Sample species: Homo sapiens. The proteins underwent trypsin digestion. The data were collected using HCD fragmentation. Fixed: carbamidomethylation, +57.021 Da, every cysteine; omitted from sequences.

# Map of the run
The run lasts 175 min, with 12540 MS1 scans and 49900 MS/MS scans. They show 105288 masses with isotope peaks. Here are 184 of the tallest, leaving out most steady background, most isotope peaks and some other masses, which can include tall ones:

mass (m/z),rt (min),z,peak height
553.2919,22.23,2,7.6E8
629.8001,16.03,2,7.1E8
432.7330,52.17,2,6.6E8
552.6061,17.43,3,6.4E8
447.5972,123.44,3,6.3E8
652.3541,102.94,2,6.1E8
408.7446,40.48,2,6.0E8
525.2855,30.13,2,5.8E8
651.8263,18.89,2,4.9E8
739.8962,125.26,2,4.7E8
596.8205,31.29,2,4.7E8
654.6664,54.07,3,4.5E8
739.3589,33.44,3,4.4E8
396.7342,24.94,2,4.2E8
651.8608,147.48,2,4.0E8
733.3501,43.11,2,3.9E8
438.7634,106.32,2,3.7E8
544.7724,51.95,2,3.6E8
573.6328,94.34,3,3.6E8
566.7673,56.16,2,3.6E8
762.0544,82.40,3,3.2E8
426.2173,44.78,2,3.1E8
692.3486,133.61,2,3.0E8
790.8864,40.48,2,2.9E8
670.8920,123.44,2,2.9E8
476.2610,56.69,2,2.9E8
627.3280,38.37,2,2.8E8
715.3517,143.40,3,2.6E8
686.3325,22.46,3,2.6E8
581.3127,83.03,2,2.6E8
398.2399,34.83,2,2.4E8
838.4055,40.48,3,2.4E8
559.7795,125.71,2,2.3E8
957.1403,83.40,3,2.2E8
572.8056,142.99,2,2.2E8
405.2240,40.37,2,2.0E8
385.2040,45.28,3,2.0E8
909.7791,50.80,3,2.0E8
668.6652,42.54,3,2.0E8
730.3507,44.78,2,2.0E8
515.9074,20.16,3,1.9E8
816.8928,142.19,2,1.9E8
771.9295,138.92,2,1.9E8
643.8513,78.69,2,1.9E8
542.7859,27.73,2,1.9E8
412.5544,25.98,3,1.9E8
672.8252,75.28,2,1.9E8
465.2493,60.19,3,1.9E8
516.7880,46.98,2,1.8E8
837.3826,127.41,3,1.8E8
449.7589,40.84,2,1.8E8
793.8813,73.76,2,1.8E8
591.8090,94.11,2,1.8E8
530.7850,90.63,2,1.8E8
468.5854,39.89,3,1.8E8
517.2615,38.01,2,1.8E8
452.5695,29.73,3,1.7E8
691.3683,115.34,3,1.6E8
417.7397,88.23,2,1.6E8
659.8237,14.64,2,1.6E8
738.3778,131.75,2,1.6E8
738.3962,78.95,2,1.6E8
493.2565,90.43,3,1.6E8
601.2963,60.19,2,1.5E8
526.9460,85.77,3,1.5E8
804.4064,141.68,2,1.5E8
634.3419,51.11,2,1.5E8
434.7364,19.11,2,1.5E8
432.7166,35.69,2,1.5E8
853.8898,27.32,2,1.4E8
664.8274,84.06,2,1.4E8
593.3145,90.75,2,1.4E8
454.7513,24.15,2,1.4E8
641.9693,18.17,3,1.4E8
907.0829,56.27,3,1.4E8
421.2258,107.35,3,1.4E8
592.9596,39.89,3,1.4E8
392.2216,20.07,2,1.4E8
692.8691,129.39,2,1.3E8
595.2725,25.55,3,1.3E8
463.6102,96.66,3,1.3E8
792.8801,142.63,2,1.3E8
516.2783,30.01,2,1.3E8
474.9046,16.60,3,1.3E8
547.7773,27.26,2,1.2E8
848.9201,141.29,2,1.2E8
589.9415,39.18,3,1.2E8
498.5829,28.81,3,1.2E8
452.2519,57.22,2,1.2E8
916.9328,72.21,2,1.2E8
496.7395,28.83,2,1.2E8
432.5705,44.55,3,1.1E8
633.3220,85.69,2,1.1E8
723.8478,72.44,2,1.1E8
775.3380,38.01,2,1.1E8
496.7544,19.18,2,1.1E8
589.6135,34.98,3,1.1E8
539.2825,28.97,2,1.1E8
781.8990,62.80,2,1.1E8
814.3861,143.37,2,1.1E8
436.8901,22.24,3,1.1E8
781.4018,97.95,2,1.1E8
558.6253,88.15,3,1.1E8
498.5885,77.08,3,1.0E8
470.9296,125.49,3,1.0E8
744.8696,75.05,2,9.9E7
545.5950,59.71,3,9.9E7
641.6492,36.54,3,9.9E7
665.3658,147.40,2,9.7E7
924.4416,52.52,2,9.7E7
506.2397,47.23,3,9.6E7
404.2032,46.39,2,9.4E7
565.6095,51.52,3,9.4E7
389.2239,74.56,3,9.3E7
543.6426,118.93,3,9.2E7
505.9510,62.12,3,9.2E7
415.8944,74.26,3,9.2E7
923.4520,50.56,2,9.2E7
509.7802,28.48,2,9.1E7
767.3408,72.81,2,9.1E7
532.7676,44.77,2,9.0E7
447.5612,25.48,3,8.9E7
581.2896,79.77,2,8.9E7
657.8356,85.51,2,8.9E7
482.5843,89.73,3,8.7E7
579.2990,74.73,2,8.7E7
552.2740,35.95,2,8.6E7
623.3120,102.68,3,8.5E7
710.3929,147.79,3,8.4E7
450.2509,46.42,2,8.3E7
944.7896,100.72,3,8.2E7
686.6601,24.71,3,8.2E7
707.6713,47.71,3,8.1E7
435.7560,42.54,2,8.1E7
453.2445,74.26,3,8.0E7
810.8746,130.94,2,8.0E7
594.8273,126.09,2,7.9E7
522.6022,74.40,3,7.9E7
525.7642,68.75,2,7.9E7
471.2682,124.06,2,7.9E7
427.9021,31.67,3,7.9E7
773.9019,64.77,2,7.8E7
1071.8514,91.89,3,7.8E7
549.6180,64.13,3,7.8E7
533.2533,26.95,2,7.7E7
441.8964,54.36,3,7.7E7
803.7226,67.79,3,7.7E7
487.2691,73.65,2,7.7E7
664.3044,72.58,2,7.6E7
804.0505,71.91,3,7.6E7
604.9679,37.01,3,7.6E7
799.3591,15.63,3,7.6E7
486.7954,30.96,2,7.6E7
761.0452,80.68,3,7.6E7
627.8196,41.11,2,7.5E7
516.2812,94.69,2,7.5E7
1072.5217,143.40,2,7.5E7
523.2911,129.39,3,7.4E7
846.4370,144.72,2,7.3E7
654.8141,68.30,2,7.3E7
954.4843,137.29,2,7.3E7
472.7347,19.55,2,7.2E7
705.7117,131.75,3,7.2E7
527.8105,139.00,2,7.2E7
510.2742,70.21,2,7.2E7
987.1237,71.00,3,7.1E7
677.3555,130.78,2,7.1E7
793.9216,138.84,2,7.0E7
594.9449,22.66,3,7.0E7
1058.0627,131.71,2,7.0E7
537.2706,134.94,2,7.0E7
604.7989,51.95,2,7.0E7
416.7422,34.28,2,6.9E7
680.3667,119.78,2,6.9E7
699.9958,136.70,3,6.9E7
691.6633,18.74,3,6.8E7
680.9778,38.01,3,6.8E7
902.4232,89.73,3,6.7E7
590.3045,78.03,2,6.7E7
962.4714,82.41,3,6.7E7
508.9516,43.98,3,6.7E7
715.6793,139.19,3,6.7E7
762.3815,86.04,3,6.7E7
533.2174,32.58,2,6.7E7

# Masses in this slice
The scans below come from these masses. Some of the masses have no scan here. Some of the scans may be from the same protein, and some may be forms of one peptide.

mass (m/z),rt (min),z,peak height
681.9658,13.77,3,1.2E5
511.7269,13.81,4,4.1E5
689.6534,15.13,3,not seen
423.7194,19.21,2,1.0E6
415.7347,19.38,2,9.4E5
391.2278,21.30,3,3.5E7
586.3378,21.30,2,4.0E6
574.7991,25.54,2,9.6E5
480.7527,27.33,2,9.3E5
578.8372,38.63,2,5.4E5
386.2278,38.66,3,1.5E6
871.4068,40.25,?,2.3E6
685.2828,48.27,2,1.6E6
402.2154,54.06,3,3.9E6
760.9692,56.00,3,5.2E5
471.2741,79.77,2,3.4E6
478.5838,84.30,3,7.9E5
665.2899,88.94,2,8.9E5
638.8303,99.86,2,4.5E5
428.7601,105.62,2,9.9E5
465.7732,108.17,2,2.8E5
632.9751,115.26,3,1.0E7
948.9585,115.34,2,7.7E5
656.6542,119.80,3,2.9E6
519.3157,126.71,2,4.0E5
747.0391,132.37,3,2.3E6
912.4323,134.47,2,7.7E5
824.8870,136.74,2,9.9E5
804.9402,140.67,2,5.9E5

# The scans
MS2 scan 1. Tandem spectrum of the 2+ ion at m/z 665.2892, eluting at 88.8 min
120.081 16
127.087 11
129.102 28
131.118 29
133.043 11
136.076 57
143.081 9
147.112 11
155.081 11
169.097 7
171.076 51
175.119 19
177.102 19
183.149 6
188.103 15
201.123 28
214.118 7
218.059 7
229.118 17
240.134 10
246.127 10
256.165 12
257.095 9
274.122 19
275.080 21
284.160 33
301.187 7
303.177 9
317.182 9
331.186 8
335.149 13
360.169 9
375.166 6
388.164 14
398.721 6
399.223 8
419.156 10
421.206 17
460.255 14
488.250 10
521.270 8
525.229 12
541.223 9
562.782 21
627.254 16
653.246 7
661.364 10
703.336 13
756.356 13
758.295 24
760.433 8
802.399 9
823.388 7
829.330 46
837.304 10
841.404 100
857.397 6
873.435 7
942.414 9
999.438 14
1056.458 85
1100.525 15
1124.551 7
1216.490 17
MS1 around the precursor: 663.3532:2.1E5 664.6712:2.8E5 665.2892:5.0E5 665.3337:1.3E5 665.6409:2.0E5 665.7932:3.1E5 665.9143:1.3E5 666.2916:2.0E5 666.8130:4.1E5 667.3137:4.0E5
Marked peaks: y1 +R (175.12); y2 +C (335.15); y4 +YE (627.25); y5 +M (758.30); y6 +A (829.33); y7 +L (942.41); y8 +G (999.44); y9 +G (1056.46); y10 +C (1216.49); b2 +IC (274.12); b4 +GG (388.16); a2 (246.13); a4 (360.17); int(CGG) (275.08); immonium C(cam) (133.04); immonium Y (136.08)
Best hit: ICGGLAMYECR [99%]

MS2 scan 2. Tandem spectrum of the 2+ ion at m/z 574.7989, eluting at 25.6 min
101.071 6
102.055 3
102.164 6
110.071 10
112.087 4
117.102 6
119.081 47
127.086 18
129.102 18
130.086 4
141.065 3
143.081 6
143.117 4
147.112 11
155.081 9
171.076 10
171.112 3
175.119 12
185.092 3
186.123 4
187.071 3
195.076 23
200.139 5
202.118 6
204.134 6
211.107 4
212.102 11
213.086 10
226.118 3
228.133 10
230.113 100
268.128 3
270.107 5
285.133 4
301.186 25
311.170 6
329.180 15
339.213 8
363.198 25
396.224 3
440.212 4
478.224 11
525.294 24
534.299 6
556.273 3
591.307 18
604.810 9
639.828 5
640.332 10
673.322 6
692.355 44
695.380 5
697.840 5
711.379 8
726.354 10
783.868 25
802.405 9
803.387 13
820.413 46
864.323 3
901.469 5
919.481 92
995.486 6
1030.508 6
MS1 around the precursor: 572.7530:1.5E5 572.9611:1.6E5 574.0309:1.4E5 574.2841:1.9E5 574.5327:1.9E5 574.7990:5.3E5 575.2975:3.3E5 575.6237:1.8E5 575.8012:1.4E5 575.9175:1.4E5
Marked peaks: y1 +R (175.12); y3 +TS (363.20); y4 +D (478.22); y5 +I (591.31); y6 +T (692.36); y7 +Q (820.41); y8 +V (919.48); b2 +TQ (230.11); b3 +V (329.18); y7-H2O (802.41); y7-NH3 (803.39); y8-H2O (901.47); y9-NH3 (1030.51); b2-H2O (212.10); b2-NH3 (213.09); b3-H2O (311.17); b4-NH3 (440.21); a2 (202.12); a3 (301.19); int(QV-CO) (200.14); int(QV) (228.13); immonium Q (101.07); immonium R-NH3 (112.09)
Best hit: TQVQTIDTSR [99%]

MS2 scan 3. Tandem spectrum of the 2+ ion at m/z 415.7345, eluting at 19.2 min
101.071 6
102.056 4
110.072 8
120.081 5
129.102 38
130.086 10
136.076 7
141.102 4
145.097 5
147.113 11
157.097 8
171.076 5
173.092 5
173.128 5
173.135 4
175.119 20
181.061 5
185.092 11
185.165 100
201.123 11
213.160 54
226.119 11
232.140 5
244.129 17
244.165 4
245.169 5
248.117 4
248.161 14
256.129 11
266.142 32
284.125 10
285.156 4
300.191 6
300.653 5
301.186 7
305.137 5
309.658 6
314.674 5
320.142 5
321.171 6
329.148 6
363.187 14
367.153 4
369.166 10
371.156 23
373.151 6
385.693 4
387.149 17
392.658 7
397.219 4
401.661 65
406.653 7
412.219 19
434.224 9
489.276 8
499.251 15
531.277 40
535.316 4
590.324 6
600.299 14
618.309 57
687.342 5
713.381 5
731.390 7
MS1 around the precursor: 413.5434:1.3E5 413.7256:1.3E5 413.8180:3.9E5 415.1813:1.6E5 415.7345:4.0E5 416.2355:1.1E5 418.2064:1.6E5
Marked peaks: y2 +KT (248.16); y3 +D (363.19); y4 +A (434.22); y5 +P (531.28); y5^2+ (266.14); y6 +S (618.31); y6^2+ (309.66); y7 +L (731.39); b2 +VL (213.16); b3 +S (300.19); y1-H2O (102.06); y6-H2O (600.30); y6-H2O^2+ (300.65); y7-H2O (713.38); a2 (185.17); int(SP-CO) (157.10); int(LS-CO) (173.13); int(SP) (185.09); int(LS) (201.12); int(DK) (244.13); int(SPA) (256.13); int(PAD) (284.13); int(SPAD) (371.16); int(PADK) (412.22)
Best hit: VLSPADKT [99%]

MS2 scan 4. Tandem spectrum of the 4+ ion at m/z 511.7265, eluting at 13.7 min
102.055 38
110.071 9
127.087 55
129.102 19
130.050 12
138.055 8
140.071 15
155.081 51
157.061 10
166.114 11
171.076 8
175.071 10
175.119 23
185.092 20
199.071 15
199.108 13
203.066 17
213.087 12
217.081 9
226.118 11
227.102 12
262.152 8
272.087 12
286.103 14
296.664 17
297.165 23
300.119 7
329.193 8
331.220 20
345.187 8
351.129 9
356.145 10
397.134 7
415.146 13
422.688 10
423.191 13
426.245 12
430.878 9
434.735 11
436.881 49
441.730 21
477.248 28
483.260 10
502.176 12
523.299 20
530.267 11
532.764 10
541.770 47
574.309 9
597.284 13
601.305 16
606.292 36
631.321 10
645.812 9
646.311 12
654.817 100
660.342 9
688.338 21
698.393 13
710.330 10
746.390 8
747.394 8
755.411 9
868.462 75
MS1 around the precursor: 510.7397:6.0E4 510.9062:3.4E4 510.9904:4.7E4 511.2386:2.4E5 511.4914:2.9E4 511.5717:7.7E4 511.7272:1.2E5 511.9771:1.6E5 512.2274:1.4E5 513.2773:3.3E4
Marked peaks: y1 +R (175.12); y2 +R (331.22); y2^2+ (166.11); y7^2+ (441.73); y8^2+ +A (477.25); y9^2+ +E (541.77); y10^2+ +E (606.29); y11^2+ +P (654.82); y11^3+ (436.88); y4-NH3 (530.27); y5-NH3 (631.32); y9-H2O^2+ (532.76); y10-H2O^2+ (597.28); y11-H2O^2+ (645.81); y11-NH3^2+ (646.31); y12-H2O^2+ (710.33); b2-H2O (213.09); b3-H2O (300.12); b4-H2O (415.15); b5-H2O (502.18); a1 (102.06); int(SS-H2O) (157.06); int(SS) (175.07); int(SE-H2O) (199.07); int(EP-CO) (199.11); int(SD) (203.07); int(SE) (217.08); int(EP) (227.10); int(EPE) (356.15); immonium H (110.07)
Best hit: ETSDSSEPEEAPHTTDRR [90%]

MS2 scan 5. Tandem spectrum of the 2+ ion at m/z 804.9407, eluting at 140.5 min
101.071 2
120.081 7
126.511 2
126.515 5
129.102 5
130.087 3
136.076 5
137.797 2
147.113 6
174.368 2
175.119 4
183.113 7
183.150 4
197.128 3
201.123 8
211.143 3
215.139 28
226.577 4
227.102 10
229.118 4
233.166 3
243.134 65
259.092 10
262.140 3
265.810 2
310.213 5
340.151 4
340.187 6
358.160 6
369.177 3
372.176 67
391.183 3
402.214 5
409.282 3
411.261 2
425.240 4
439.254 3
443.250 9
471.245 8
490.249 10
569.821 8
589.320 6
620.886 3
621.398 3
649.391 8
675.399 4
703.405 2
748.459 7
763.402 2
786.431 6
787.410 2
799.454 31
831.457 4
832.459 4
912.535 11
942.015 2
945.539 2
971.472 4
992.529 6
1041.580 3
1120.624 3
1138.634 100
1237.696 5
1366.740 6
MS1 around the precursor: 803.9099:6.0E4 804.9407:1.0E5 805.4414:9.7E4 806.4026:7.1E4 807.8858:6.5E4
Marked peaks: y1 +K (147.11); y2 +D (262.14); y3 +E (391.18); y4 +V (490.25); y5 +V (589.32); y7 +PL (799.45); y8 +L (912.54); y9 +E (1041.58); y10 +P (1138.63); y10^2+ (569.82); y11 +V (1237.70); y12 +E (1366.74); b2 +IE (243.13); b3 +E (372.18); b4 +V (471.25); y1-H2O (129.10); y1-NH3 (130.09); y10-H2O (1120.62); a2 (215.14); a4 (443.25); int(LP-CO) (183.15); int(VP) (197.13); int(EV-CO) (201.12); int(LP) (211.14); int(PE) (227.10); int(EV) (229.12); int(EE) (259.09); int(PLV) (310.21); int(EEV-H2O) (340.15); int(PEL) (340.19); int(EEV) (358.16); int(PLVV) (409.28); int(VPEL) (439.25); int(PELPLV) (649.39)
Best hit: IEEVPELPLVVEDK [99%]

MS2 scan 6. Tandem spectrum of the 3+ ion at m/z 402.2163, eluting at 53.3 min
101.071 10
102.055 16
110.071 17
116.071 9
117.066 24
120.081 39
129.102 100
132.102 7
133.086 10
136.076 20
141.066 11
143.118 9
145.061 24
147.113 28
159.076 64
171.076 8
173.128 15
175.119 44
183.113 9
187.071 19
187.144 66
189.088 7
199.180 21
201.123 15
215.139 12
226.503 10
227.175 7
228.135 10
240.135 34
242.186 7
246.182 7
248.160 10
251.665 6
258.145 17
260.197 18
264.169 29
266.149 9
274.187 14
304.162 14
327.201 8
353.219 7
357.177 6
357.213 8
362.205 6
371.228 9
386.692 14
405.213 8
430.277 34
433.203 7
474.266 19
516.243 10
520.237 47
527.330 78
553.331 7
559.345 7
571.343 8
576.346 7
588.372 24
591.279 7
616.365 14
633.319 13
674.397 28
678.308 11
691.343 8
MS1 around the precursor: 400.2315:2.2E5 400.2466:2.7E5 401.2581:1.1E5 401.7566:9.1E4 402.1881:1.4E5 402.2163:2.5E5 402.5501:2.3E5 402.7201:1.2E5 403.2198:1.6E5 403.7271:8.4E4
Marked peaks: y1 +R (175.12); y2 +V (274.19); y4 +GV (430.28); y5 +P (527.33); y5^2+ (264.17); y6 +F (674.40); b2 +SG (145.06); b6 (678.31); a2 (117.07); int(PGVV) (353.22); int(EKF) (405.21); immonium E (102.06); immonium F (120.08)
Best hit: SGEEKFPGVVR [99%]

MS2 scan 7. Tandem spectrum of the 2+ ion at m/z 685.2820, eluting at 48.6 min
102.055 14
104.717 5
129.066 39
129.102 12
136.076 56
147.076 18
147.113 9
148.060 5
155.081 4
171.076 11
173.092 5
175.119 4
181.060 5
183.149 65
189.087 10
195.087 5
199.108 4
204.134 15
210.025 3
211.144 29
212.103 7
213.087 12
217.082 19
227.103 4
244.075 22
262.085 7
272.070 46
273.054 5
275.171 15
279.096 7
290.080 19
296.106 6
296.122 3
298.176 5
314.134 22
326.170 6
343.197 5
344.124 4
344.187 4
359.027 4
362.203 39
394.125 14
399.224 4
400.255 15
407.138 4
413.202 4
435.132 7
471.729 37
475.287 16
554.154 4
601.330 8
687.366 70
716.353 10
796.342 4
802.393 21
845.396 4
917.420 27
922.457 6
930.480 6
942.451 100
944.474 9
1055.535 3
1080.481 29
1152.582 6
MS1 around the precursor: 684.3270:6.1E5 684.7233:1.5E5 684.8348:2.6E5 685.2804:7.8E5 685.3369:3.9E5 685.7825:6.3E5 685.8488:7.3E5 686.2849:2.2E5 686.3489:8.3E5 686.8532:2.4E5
Marked peaks: y1 +K (147.11); y2 +G (204.13); y3 +A (275.17); y4 +S (362.20); y5 +I (475.29); y7 +PD (687.37); y7^2+ (344.19); y8 +D (802.39); y9 +D (917.42); y10 +Y (1080.48); b2 +EC (290.08); y1-H2O (129.10); b2-H2O (272.07); b3-H2O (435.13); a1 (102.06); a2 (262.09); int(PDI) (326.17); int(YDD) (394.13); int(PDIS) (413.20); int(CYDD) (554.15); immonium Y (136.08)
Best hit: ECYDDPDISAGK [99%]

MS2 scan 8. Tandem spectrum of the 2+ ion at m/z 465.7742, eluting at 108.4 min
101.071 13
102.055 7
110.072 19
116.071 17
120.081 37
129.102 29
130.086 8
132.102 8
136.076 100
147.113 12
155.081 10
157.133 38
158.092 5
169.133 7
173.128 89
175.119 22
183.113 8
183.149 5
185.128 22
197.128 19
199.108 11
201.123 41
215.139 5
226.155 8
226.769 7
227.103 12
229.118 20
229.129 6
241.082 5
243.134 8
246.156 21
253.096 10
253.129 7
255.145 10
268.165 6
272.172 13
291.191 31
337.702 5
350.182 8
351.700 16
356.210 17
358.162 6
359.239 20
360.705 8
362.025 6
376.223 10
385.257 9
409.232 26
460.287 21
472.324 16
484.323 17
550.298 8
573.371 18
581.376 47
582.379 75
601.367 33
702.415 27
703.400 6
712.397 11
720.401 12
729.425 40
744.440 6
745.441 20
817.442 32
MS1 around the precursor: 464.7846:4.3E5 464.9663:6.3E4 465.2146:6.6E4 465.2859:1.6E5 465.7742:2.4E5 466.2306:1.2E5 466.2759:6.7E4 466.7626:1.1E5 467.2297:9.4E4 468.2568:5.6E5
Marked peaks: y1 +R (175.12); y2 +A (246.16); y3 +L (359.24); y4 +L (472.32); y5 +E (601.37); y6 +Q (729.43); b2 +SL (201.12); y1-NH3 (158.09); y2-NH3 (229.13); y6-NH3 (712.40); y6-H2O^2+ (356.21); b2-H2O (183.11); a2 (173.13); immonium Q (101.07); immonium E (102.06)
Best hit: SLQELLAR isolated at M+1 [90%]

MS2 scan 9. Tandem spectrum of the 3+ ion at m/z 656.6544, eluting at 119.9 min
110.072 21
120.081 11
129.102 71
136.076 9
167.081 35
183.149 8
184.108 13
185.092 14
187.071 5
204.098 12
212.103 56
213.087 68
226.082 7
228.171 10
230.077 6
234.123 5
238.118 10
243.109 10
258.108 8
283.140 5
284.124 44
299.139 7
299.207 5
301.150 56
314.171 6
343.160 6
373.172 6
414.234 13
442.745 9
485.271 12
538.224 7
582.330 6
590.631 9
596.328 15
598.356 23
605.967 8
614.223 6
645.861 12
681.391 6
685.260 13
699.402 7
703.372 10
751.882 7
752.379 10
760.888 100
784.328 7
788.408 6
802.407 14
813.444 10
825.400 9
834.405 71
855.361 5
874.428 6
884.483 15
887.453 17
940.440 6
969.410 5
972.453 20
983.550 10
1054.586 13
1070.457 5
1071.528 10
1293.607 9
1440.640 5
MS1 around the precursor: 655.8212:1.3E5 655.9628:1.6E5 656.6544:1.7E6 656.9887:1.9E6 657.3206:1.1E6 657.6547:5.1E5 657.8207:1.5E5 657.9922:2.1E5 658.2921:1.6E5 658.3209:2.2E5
Marked peaks: y2 +NA (204.10); y3 +P (301.15); b2 +KV (228.17); b3 +A (299.21); b4 +D (414.23); b5 +A (485.27); b6 +L (598.36); b7 +T (699.40); b8 +N (813.44); b9 +A (884.48); b9^2+ (442.75); b10 +V (983.55); b11 +A (1054.59); b12^2+ +H (596.33); b13^2+ +V (645.86); b14^2+ +D (703.37); b15^2+ +D (760.89); b16^2+ +M[+15.9949] (834.41); y2-NH3 (187.07); y3-H2O (283.14); y3-NH3 (284.12); b7-H2O (681.39); b15-H2O^2+ (751.88); b15-NH3^2+ (752.38); b16-H2O^2+ (825.40); int(PN-CO) (184.11); int(PN) (212.10); int(ADA) (258.11); immonium H (110.07)
Best hit: KVADALTNAVAHVDDM[+15.9949]PNA [99%]

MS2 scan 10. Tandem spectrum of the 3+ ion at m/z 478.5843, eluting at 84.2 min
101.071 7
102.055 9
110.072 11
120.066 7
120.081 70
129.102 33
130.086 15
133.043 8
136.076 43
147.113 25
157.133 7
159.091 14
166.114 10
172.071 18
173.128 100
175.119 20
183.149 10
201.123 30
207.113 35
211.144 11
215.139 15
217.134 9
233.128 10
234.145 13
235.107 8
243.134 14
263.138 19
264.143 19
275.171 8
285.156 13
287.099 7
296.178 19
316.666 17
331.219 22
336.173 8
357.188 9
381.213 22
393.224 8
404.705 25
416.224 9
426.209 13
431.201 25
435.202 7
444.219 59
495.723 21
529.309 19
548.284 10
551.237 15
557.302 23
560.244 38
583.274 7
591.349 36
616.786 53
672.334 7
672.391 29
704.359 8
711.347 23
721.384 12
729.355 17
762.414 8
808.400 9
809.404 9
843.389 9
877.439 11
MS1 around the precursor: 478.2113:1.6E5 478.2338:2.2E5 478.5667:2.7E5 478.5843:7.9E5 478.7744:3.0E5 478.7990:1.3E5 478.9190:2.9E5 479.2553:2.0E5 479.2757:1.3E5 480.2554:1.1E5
Marked peaks: y1 +K (147.11); y2 +S (234.15); y3 +F (381.21); y5 +PL (591.35); y5^2+ (296.18); y7 +GN (762.41); y8 +N[+0.9840] (877.44); b3 +RAE (357.19); b4 +S (444.22); b5 +L (557.30); b6 +N[+0.9840] (672.33); b7 +G (729.36); b8 +N (843.39); y1-H2O (129.10); y1-NH3 (130.09); b4-H2O (426.21); b7-H2O (711.35); a4 (416.22); a5 (529.31); int(N[+0.9840]GN) (287.10); immonium E (102.06); immonium F (120.08)
Best hit: RAESLN[+0.9840]GNPLFSK [99%]

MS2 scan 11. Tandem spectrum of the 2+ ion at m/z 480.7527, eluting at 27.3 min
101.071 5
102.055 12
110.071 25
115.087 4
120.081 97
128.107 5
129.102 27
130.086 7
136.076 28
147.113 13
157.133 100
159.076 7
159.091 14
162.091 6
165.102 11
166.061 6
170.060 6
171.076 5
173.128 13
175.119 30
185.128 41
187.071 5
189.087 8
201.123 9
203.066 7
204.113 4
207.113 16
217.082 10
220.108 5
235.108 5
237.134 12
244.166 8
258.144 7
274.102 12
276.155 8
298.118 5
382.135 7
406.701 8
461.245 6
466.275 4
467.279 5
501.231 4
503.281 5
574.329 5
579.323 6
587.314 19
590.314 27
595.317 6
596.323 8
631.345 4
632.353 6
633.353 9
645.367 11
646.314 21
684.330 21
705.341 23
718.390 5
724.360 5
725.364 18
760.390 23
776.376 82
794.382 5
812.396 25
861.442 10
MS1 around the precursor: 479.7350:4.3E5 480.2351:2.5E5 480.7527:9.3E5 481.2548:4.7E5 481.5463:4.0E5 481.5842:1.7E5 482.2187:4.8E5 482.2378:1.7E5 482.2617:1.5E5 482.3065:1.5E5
Marked peaks: y1 +K (147.11); y2 +E (276.16); y5 +GGI (503.28); y6 +S (590.31); y7 +D (705.34); y8 +A (776.38); b2 +AL (185.13); y1-H2O (129.10); y1-NH3 (130.09); y2-H2O (258.14); a2 (157.13); int(ADS) (274.10); immonium E (102.06)
Best hit: ALADSGGIEK [99%]
Likely also present: VTDALNATR, charge 2, m/z 480.76; its peaks: y1 (175.12); b2 (201.12); y4 (461.25); y5 (574.33); y6 (645.37); y7 (760.39); y8 (861.44)

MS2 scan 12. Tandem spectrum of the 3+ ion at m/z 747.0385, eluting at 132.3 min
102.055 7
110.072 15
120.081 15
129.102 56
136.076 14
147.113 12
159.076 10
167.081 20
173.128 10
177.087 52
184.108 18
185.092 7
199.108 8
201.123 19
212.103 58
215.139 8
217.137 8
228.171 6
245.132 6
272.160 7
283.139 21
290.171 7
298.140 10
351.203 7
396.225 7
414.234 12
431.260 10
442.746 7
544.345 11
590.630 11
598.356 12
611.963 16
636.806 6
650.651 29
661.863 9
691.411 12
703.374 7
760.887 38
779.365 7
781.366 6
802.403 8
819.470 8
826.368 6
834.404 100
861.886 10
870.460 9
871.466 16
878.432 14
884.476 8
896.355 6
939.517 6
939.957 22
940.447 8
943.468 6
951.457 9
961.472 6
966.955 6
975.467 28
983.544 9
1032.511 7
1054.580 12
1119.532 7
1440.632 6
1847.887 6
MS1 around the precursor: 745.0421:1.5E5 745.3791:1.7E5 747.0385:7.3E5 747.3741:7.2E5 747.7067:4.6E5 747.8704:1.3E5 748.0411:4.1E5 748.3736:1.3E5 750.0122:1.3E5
Relative to scan 9, this peptide measures about 271.15 Da heavier. Recurring here: that scan's b6, b9, b9^2+, b10, b11, b14^2+, b15^2+ and b16^2+.
Marked peaks: y2 +SA (177.09); y3 +L (290.17); b2 +KV (228.17); b4 +AD (414.23); b6 +AL (598.36); b9 +TNA (884.48); b9^2+ (442.75); b10 +V (983.54); b11 +A (1054.58); b14^2+ +HVD (703.37); b15^2+ +D (760.89); b16^2+ +M[+15.9949] (834.40); b18^2+ +PN (939.96); b19^2+ +A (975.47); y2-H2O (159.08); y3-H2O (272.16); b4-H2O (396.23); b4-NH3^2+ (199.11); b19-NH3^2+ (966.96); int(LS-CO) (173.13); int(PN-CO) (184.11); int(LS) (201.12); int(PN) (212.10); int(LT) (215.14); int(PNA) (283.14); immonium H (110.07)
Best hit: KVADALTNAVAHVDDM[+15.9949]PNALSA [98%]

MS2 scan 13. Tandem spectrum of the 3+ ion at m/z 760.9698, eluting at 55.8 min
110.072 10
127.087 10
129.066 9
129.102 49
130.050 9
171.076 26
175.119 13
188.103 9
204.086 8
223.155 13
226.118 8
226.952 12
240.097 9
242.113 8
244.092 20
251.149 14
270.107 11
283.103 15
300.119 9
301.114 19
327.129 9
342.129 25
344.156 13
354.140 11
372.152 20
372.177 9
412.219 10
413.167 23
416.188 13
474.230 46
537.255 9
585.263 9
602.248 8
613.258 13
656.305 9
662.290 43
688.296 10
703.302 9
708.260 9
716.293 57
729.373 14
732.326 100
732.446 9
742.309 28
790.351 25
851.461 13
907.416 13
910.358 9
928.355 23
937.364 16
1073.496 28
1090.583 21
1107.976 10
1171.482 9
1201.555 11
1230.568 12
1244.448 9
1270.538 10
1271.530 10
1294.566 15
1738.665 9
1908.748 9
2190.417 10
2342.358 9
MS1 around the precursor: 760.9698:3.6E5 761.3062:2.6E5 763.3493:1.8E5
Marked peaks: none
Best hit: unknown

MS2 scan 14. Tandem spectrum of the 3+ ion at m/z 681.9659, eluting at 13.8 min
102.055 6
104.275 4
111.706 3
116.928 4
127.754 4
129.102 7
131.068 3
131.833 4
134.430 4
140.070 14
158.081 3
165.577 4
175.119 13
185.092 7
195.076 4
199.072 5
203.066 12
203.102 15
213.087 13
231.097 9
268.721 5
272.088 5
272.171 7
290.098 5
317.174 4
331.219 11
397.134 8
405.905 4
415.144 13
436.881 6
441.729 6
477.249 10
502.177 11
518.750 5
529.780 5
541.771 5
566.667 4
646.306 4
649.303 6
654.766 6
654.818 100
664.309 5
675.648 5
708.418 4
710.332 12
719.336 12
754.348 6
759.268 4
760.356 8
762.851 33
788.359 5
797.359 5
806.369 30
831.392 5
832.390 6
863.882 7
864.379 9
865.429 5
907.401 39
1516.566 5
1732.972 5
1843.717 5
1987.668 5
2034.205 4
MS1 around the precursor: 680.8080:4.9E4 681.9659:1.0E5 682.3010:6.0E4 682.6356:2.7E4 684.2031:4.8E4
Same neutral mass as scan 4, at another charge and at about the same time. Shared peaks include that scan's y1, y2, y7^2+, y8^2+, y9^2+ and y11^2+.
Marked peaks: y1 +R (175.12); y2 +R (331.22); y7^2+ (441.73); y8^2+ +A (477.25); y9^2+ +E (541.77); y11^2+ +PE (654.82); y12^2+ +E (719.34); y13^2+ +S (762.85); y14^2+ +S (806.37); y15^2+ +D (863.88); y16^2+ +S (907.40); b2 +ET (231.10); y7-NH3 (865.43); y11-NH3^2+ (646.31); y12-H2O^2+ (710.33); y13-NH3^2+ (754.35); y14-H2O^2+ (797.36); b2-H2O (213.09); b4-H2O (415.14); b5-H2O (502.18); a1 (102.06); a2 (203.10); int(SD) (203.07); int(SDS-H2O) (272.09); int(SDS) (290.10); y15^2+ M+1 (864.38)
Best hit: ETSDSSEPEEAPHTTDRR [99%]

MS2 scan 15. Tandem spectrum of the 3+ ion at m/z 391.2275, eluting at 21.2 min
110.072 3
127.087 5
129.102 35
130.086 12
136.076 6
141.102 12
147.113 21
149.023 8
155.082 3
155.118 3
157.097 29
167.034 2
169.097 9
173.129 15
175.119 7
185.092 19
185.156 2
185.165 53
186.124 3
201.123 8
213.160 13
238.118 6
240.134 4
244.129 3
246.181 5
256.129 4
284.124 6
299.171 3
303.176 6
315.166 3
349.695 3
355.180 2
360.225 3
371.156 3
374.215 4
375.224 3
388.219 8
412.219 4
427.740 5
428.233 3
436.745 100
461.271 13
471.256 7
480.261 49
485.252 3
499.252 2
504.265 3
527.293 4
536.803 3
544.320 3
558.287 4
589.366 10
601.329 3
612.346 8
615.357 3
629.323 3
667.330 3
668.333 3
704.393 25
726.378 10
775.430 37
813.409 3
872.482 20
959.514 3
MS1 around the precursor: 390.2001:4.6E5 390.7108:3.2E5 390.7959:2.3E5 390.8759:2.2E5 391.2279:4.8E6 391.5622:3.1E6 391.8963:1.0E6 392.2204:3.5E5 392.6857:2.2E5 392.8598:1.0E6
Against scan 3, the neutral mass is about 341.21 Da heavier. Recurring here: scan 3's b2. Moved by the same mass, divided by the ion's charge: that scan's y2 to 589.37 (y5 here), y3 to 704.39 (y6 here), y4 to 775.43 (y7 here), y5 to 872.48 (y8 here), y5^2+ to 436.75 (y8^2+ here).
Marked peaks: y1 +K (147.11); y2 +V (246.18); y3 +N (360.23); y4 +T (461.27); y5 +K (589.37); y6 +D (704.39); y7 +A (775.43); y7^2+ (388.22); y8 +P (872.48); y8^2+ (436.75); y9 +S (959.51); y9^2+ (480.26); y10^2+ +L (536.80); b2 +VL (213.16); y1-H2O (129.10); y1-NH3 (130.09); y8-H2O^2+ (427.74); y8-NH3^2+ (428.23); y9-H2O^2+ (471.26); a2 (185.17); int(PA-CO) (141.10); int(SP-CO) (157.10); int(PA) (169.10); int(LS-CO) (173.13); int(SP) (185.09); int(LS) (201.12); int(SPA-H2O) (238.12); int(DK) (244.13); int(SPA) (256.13); int(PAD) (284.12); int(ADK) (315.17); int(SPAD) (371.16); int(PADK) (412.22)
Best hit: VLSPADKTNVK [99%]

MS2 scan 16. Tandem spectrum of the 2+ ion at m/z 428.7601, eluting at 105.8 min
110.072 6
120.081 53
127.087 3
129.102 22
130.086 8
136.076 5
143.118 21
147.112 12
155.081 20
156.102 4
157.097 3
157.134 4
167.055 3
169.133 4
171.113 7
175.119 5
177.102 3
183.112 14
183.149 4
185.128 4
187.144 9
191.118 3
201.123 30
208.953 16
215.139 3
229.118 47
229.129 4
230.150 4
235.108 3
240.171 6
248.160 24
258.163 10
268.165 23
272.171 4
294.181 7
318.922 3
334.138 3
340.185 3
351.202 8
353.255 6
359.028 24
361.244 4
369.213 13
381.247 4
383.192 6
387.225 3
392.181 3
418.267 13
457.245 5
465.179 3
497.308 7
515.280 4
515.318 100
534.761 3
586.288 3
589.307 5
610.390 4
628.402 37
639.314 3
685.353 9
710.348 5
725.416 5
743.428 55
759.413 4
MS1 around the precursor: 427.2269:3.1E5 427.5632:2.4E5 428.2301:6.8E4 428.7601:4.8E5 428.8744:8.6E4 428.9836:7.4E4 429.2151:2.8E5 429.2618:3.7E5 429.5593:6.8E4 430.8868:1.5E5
Marked peaks: y1 +K (147.11); y2 +T (248.16); y3 +I (361.24); y4 +G (418.27); y5 +P (515.32); y5^2+ (258.16); y6 +L (628.40); y7 +D (743.43); b2 +ID (229.12); y1-H2O (129.10); y1-NH3 (130.09); y2-H2O (230.15); y5-H2O (497.31); y6-H2O (610.39); y7-H2O (725.42); a2 (201.12); int(PG-CO) (127.09); int(GI-CO) (143.12); int(PG) (155.08); int(GI) (171.11); int(IT-CO) (187.14); int(IT) (215.14); int(LPG) (268.17); int(PGIT) (369.21); int(LPGI) (381.25); int(DLPG) (383.19)
Best hit: IDLPGITK [99%]

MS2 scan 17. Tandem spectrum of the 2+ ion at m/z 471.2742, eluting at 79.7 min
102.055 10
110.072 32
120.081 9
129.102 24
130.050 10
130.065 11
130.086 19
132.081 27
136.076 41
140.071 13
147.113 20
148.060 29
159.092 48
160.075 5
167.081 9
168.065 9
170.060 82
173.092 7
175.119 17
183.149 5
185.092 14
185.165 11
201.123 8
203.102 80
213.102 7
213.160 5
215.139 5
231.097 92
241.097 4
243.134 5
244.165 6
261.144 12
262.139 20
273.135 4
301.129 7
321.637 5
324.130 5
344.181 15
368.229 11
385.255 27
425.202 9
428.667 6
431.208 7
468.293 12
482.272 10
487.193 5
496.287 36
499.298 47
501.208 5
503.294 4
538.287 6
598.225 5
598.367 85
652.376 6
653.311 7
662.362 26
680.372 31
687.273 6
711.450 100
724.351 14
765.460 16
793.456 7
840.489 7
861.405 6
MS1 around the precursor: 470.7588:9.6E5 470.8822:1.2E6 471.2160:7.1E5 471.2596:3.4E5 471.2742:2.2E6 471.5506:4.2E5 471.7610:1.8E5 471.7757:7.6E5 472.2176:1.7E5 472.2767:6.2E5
Marked peaks: y1 +R (175.12); y3 +PL (385.26); y4 +N (499.30); y5 +V (598.37); y6 +I (711.45); y7 +E (840.49); b2 +TE (231.10); b3 +I (344.18); y3-NH3 (368.23); y4-NH3 (482.27); a2 (203.10); immonium E (102.06)
Best hit: TEIVNPLR [99%]
Likely also present: WAEYHADIYDK, charge 3, m/z 470.88; its peaks: y1 (147.11); y2 (262.14); y3 (425.20); y4 (538.29); y5 (653.31); y6 (724.35); y7 (861.41)

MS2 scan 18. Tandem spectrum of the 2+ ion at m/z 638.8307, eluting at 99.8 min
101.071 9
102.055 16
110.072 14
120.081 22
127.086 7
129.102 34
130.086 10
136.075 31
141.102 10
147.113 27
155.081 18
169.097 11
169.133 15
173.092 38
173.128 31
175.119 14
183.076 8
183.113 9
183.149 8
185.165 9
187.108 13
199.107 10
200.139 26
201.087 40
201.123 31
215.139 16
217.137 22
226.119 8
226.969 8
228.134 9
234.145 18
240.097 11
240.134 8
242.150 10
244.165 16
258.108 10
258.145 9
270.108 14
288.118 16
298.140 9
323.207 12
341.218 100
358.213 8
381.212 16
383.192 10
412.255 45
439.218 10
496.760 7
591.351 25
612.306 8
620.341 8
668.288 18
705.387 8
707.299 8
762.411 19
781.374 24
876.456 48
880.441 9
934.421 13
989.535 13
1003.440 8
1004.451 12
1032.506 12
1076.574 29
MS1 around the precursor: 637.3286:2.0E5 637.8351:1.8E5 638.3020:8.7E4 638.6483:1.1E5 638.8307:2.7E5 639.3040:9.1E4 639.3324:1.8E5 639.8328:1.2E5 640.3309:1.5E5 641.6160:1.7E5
Compared with scan 10, this peptide measures about 157.08 Da lighter. The peaks in common include scan 10's y1, y2, y3, y5 and y7.
Marked peaks: y1 +K (147.11); y2 +S (234.15); y3 +F (381.21); y5 +PL (591.35); y6 +N (705.39); y7 +G (762.41); y8 +N (876.46); y9 +L (989.54); y10 +S (1076.57); b2 +AE (201.09); b3 +S (288.12); y1-H2O (129.10); y1-NH3 (130.09); b2-H2O (183.08); b3-H2O (270.11); b4-H2O (383.19); a2 (173.09); int(PLF) (358.21); immonium E (102.06); immonium F (120.08)
Best hit: AESLNGNPLFSK [99%]

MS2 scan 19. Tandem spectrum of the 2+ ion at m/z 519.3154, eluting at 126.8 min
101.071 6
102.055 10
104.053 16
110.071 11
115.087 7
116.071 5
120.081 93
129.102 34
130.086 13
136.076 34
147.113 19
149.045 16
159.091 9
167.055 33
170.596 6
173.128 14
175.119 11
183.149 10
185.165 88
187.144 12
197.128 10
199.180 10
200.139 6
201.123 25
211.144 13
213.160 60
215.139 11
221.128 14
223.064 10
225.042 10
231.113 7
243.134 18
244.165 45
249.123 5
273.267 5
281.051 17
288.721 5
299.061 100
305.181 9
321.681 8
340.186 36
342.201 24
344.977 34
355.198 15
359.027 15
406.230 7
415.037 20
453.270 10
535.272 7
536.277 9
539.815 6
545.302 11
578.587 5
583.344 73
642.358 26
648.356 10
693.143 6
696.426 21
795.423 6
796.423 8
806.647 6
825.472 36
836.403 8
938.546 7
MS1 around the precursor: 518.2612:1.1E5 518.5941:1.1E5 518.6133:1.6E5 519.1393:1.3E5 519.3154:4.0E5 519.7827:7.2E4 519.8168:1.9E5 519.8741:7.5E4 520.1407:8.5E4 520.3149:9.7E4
Marked peaks: y1 +K (147.11); y2 +P (244.17); y5 +PLE (583.34); y6 +I (696.43); y7 +E (825.47); y8 +L (938.55); b2 +VL (213.16); b3 +E (342.20); y1-H2O (129.10); y1-NH3 (130.09); y3-H2O (355.20); a2 (185.17); int(EIP) (340.19); int(LEIP) (453.27); immonium E (102.06)
Best hit: VLEIPLEPK [99%]

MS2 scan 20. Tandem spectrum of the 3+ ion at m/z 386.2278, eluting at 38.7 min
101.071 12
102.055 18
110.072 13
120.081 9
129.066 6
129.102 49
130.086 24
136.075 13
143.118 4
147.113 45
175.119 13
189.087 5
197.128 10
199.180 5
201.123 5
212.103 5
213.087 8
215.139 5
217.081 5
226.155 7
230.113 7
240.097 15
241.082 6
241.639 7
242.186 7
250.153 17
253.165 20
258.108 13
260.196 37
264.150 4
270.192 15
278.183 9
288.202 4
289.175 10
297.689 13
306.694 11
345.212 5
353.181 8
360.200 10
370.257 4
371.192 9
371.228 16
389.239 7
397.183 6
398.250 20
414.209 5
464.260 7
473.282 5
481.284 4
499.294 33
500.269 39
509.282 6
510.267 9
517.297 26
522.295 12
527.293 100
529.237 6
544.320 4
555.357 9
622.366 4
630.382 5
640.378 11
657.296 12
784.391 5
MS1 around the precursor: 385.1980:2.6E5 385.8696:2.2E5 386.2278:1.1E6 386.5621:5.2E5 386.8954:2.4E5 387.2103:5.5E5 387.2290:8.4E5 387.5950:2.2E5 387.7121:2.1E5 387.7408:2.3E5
Marked peaks: y1 +K (147.11); y2 +L (260.20); y3 +E (389.24); y4 +Q (517.30); y5 +I (630.38); y8^2+ +RQE (522.30); b2 +IR (270.19); b3 +Q (398.25); b4 +E (527.29); b4^2+ (264.15); b5 +I (640.38); y1-H2O (129.10); y1-NH3 (130.09); y2-H2O (242.19); y3-H2O (371.23); y4-NH3 (500.27); b2-NH3 (253.17); b4-H2O (509.28); b4-NH3 (510.27); b5-H2O (622.37); a3 (370.26); a4 (499.29); int(QE-CO) (230.11); int(QE-H2O) (240.10); int(QE) (258.11); int(QEI-H2O) (353.18); int(QEI) (371.19); int(RQE) (414.21); immonium Q (101.07); immonium E (102.06)
Best hit: IRQEIQELK [99%]

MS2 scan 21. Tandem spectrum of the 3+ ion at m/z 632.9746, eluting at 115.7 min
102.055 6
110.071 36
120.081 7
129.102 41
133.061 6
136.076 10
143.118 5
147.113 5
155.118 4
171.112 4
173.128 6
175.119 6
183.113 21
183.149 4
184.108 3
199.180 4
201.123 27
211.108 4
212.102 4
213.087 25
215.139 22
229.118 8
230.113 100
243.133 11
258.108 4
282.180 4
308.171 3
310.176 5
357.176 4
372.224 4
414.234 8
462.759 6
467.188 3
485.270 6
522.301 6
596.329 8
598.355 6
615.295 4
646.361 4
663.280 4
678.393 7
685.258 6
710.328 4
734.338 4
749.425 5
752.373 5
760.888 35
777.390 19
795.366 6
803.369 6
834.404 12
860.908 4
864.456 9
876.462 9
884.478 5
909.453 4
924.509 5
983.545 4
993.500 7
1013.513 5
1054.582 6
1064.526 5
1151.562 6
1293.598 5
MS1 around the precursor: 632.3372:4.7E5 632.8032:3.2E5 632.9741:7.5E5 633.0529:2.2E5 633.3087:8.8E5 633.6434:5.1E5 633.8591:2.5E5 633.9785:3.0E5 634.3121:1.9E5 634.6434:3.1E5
Relative to scan 9, the neutral mass is about 71.04 Da lighter. Recurring here: scan 9's b5, b6, b9, b10, b11, b12^2+, b15^2+ and b16^2+. Moved by the same mass: scan 9's y2 to 133.06 (y1 here), y3 to 230.11 (y2 here).
Marked peaks: y1 +N (133.06); y2 +P (230.11); b4 (414.23); b5 +A (485.27); b6 +L (598.36); b9 +TNA (884.48); b10 +V (983.55); b11 +A (1054.58); b12^2+ +H (596.33); b15^2+ +VDD (760.89); b16^2+ +M[+15.9949] (834.40); y2-H2O (212.10); y2-NH3 (213.09); b3-NH3 (282.18); b15-NH3^2+ (752.37); int(VA-CO) (143.12); int(VA) (171.11); int(LT) (215.14); int(ADA) (258.11); int(VAH) (308.17); int(VADA) (357.18); int(HVDD) (467.19); immonium H (110.07)
Best hit: KVADALTNAVAHVDDM[+15.9949]PN [99%]

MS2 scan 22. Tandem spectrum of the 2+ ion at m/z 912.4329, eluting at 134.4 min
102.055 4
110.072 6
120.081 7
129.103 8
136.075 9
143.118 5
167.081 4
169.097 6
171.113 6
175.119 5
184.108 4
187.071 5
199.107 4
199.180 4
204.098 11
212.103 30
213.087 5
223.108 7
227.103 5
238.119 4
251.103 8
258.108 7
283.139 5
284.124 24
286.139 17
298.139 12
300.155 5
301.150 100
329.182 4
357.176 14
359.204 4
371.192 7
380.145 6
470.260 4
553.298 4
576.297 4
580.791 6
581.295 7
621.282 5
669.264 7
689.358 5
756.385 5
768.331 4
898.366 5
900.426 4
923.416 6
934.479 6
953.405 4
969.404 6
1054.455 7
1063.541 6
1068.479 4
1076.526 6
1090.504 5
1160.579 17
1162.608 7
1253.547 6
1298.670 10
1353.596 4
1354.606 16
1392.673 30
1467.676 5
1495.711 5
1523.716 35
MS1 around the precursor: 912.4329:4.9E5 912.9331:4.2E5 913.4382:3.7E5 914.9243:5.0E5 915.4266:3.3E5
Marked peaks: y2 +NA (204.10); y3 +P (301.15); y8 (898.37); y9 +A (969.40); y10 +V (1068.48); y12 +NA (1253.55); y13 +T (1354.61); y14 +L (1467.68); b2 +VA (171.11); b3 +D (286.14); b4 +A (357.18); b5 +L (470.26); b8 +TNA (756.39); b11 +VAH (1063.54); b12 +V (1162.61); b14 +DD (1392.67); b15 +M (1523.72); y2-NH3 (187.07); y3-H2O (283.14); y3-NH3 (284.12); b6-H2O (553.30); a2 (143.12); a4 (329.18); a15 (1495.71); int(PN-CO) (184.11); int(PN) (212.10); int(ADA) (258.11); int(DAL) (300.16); int(ADAL) (371.19); immonium H (110.07)
Best hit: VADALTNAVAHVDDMPNA [99%]

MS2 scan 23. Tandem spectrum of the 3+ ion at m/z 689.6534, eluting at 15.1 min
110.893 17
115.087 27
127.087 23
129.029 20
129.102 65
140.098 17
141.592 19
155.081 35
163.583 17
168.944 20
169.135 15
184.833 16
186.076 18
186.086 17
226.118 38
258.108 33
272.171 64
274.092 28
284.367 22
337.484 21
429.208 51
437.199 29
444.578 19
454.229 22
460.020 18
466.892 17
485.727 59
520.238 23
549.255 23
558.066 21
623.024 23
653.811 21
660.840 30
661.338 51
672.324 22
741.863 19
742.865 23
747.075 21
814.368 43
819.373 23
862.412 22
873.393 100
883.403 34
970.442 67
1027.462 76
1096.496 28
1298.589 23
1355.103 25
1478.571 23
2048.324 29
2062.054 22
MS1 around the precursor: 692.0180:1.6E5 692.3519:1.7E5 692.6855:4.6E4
Marked peaks: none
Best hit: none found

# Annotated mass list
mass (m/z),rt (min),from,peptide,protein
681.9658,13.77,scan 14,ETSDSSEPEEAPHTTDRR,MYRIP
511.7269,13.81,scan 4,ETSDSSEPEEAPHTTDRR,MYRIP
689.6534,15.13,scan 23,unlabelled,-
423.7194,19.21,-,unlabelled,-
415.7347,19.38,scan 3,VLSPADKT,HBA1 (or a close relative)
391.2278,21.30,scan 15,VLSPADKTNVK,HBA1 (or a close relative)
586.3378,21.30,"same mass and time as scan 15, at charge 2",VLSPADKTNVK,HBA1 (or a close relative)
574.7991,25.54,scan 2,TQVQTIDTSR,MYRIP
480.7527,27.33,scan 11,ALADSGGIEK,PKP4
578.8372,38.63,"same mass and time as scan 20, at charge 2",IRQEIQELK,VPS11
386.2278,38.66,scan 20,IRQEIQELK,VPS11
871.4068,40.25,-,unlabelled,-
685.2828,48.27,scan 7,ECYDDPDISAGK,CYLD
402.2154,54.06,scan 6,SGEEKFPGVVR,CYLD
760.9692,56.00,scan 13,unlabelled,-
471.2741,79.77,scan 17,TEIVNPLR,CYLD
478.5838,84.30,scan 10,RAESLN[+0.9840]GNPLFSK,FECH
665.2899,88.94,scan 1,ICGGLAMYECR,CYLD
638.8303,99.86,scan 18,AESLNGNPLFSK,FECH
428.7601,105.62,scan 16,IDLPGITK,DNM3 (or a close relative)
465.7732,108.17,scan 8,SLQELLAR isolated at M+1,ADGRB2
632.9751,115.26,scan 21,KVADALTNAVAHVDDM[+15.9949]PN,HBA1 (or a close relative)
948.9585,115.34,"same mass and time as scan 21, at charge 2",KVADALTNAVAHVDDM[+15.9949]PN,HBA1 (or a close relative)
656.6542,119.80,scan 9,KVADALTNAVAHVDDM[+15.9949]PNA,HBA1 (or a close relative)
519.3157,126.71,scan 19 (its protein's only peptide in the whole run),VLEIPLEPK,NFATC2 (rests on one peptide)
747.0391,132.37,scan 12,KVADALTNAVAHVDDM[+15.9949]PNALSA,HBA1 (or a close relative)
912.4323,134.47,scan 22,VADALTNAVAHVDDMPNA,HBA1 (or a close relative)
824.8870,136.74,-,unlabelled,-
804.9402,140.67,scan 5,IEEVPELPLVVEDK,RPL4

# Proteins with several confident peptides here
- Scans 1, 6, 7 and 17: 4 peptides of Ubiquitin carboxyl-terminal hydrolase CYLD (CYLD, Q9NQC7). These scans cover residues 137-147, 642-649 and 790-812 of its 956 residues.
- Scans 2, 4 and 14: 2 peptides of Rab effector MyRIP (MYRIP, Q8NFW9). These scans cover residues 506-523 and 788-797 of its 859 residues.
- Scans 3, 9, 12, 15, 21 and 22: 6 peptides of Hemoglobin subunit alpha (HBA1, P69905). These scans cover residues 2-12 and 62-83 of its 142 residues.
- Scans 10 and 18: 2 peptides of Ferrochelatase, mitochondrial (FECH, P22830). These scans cover residues 367-379 of its 423 residues.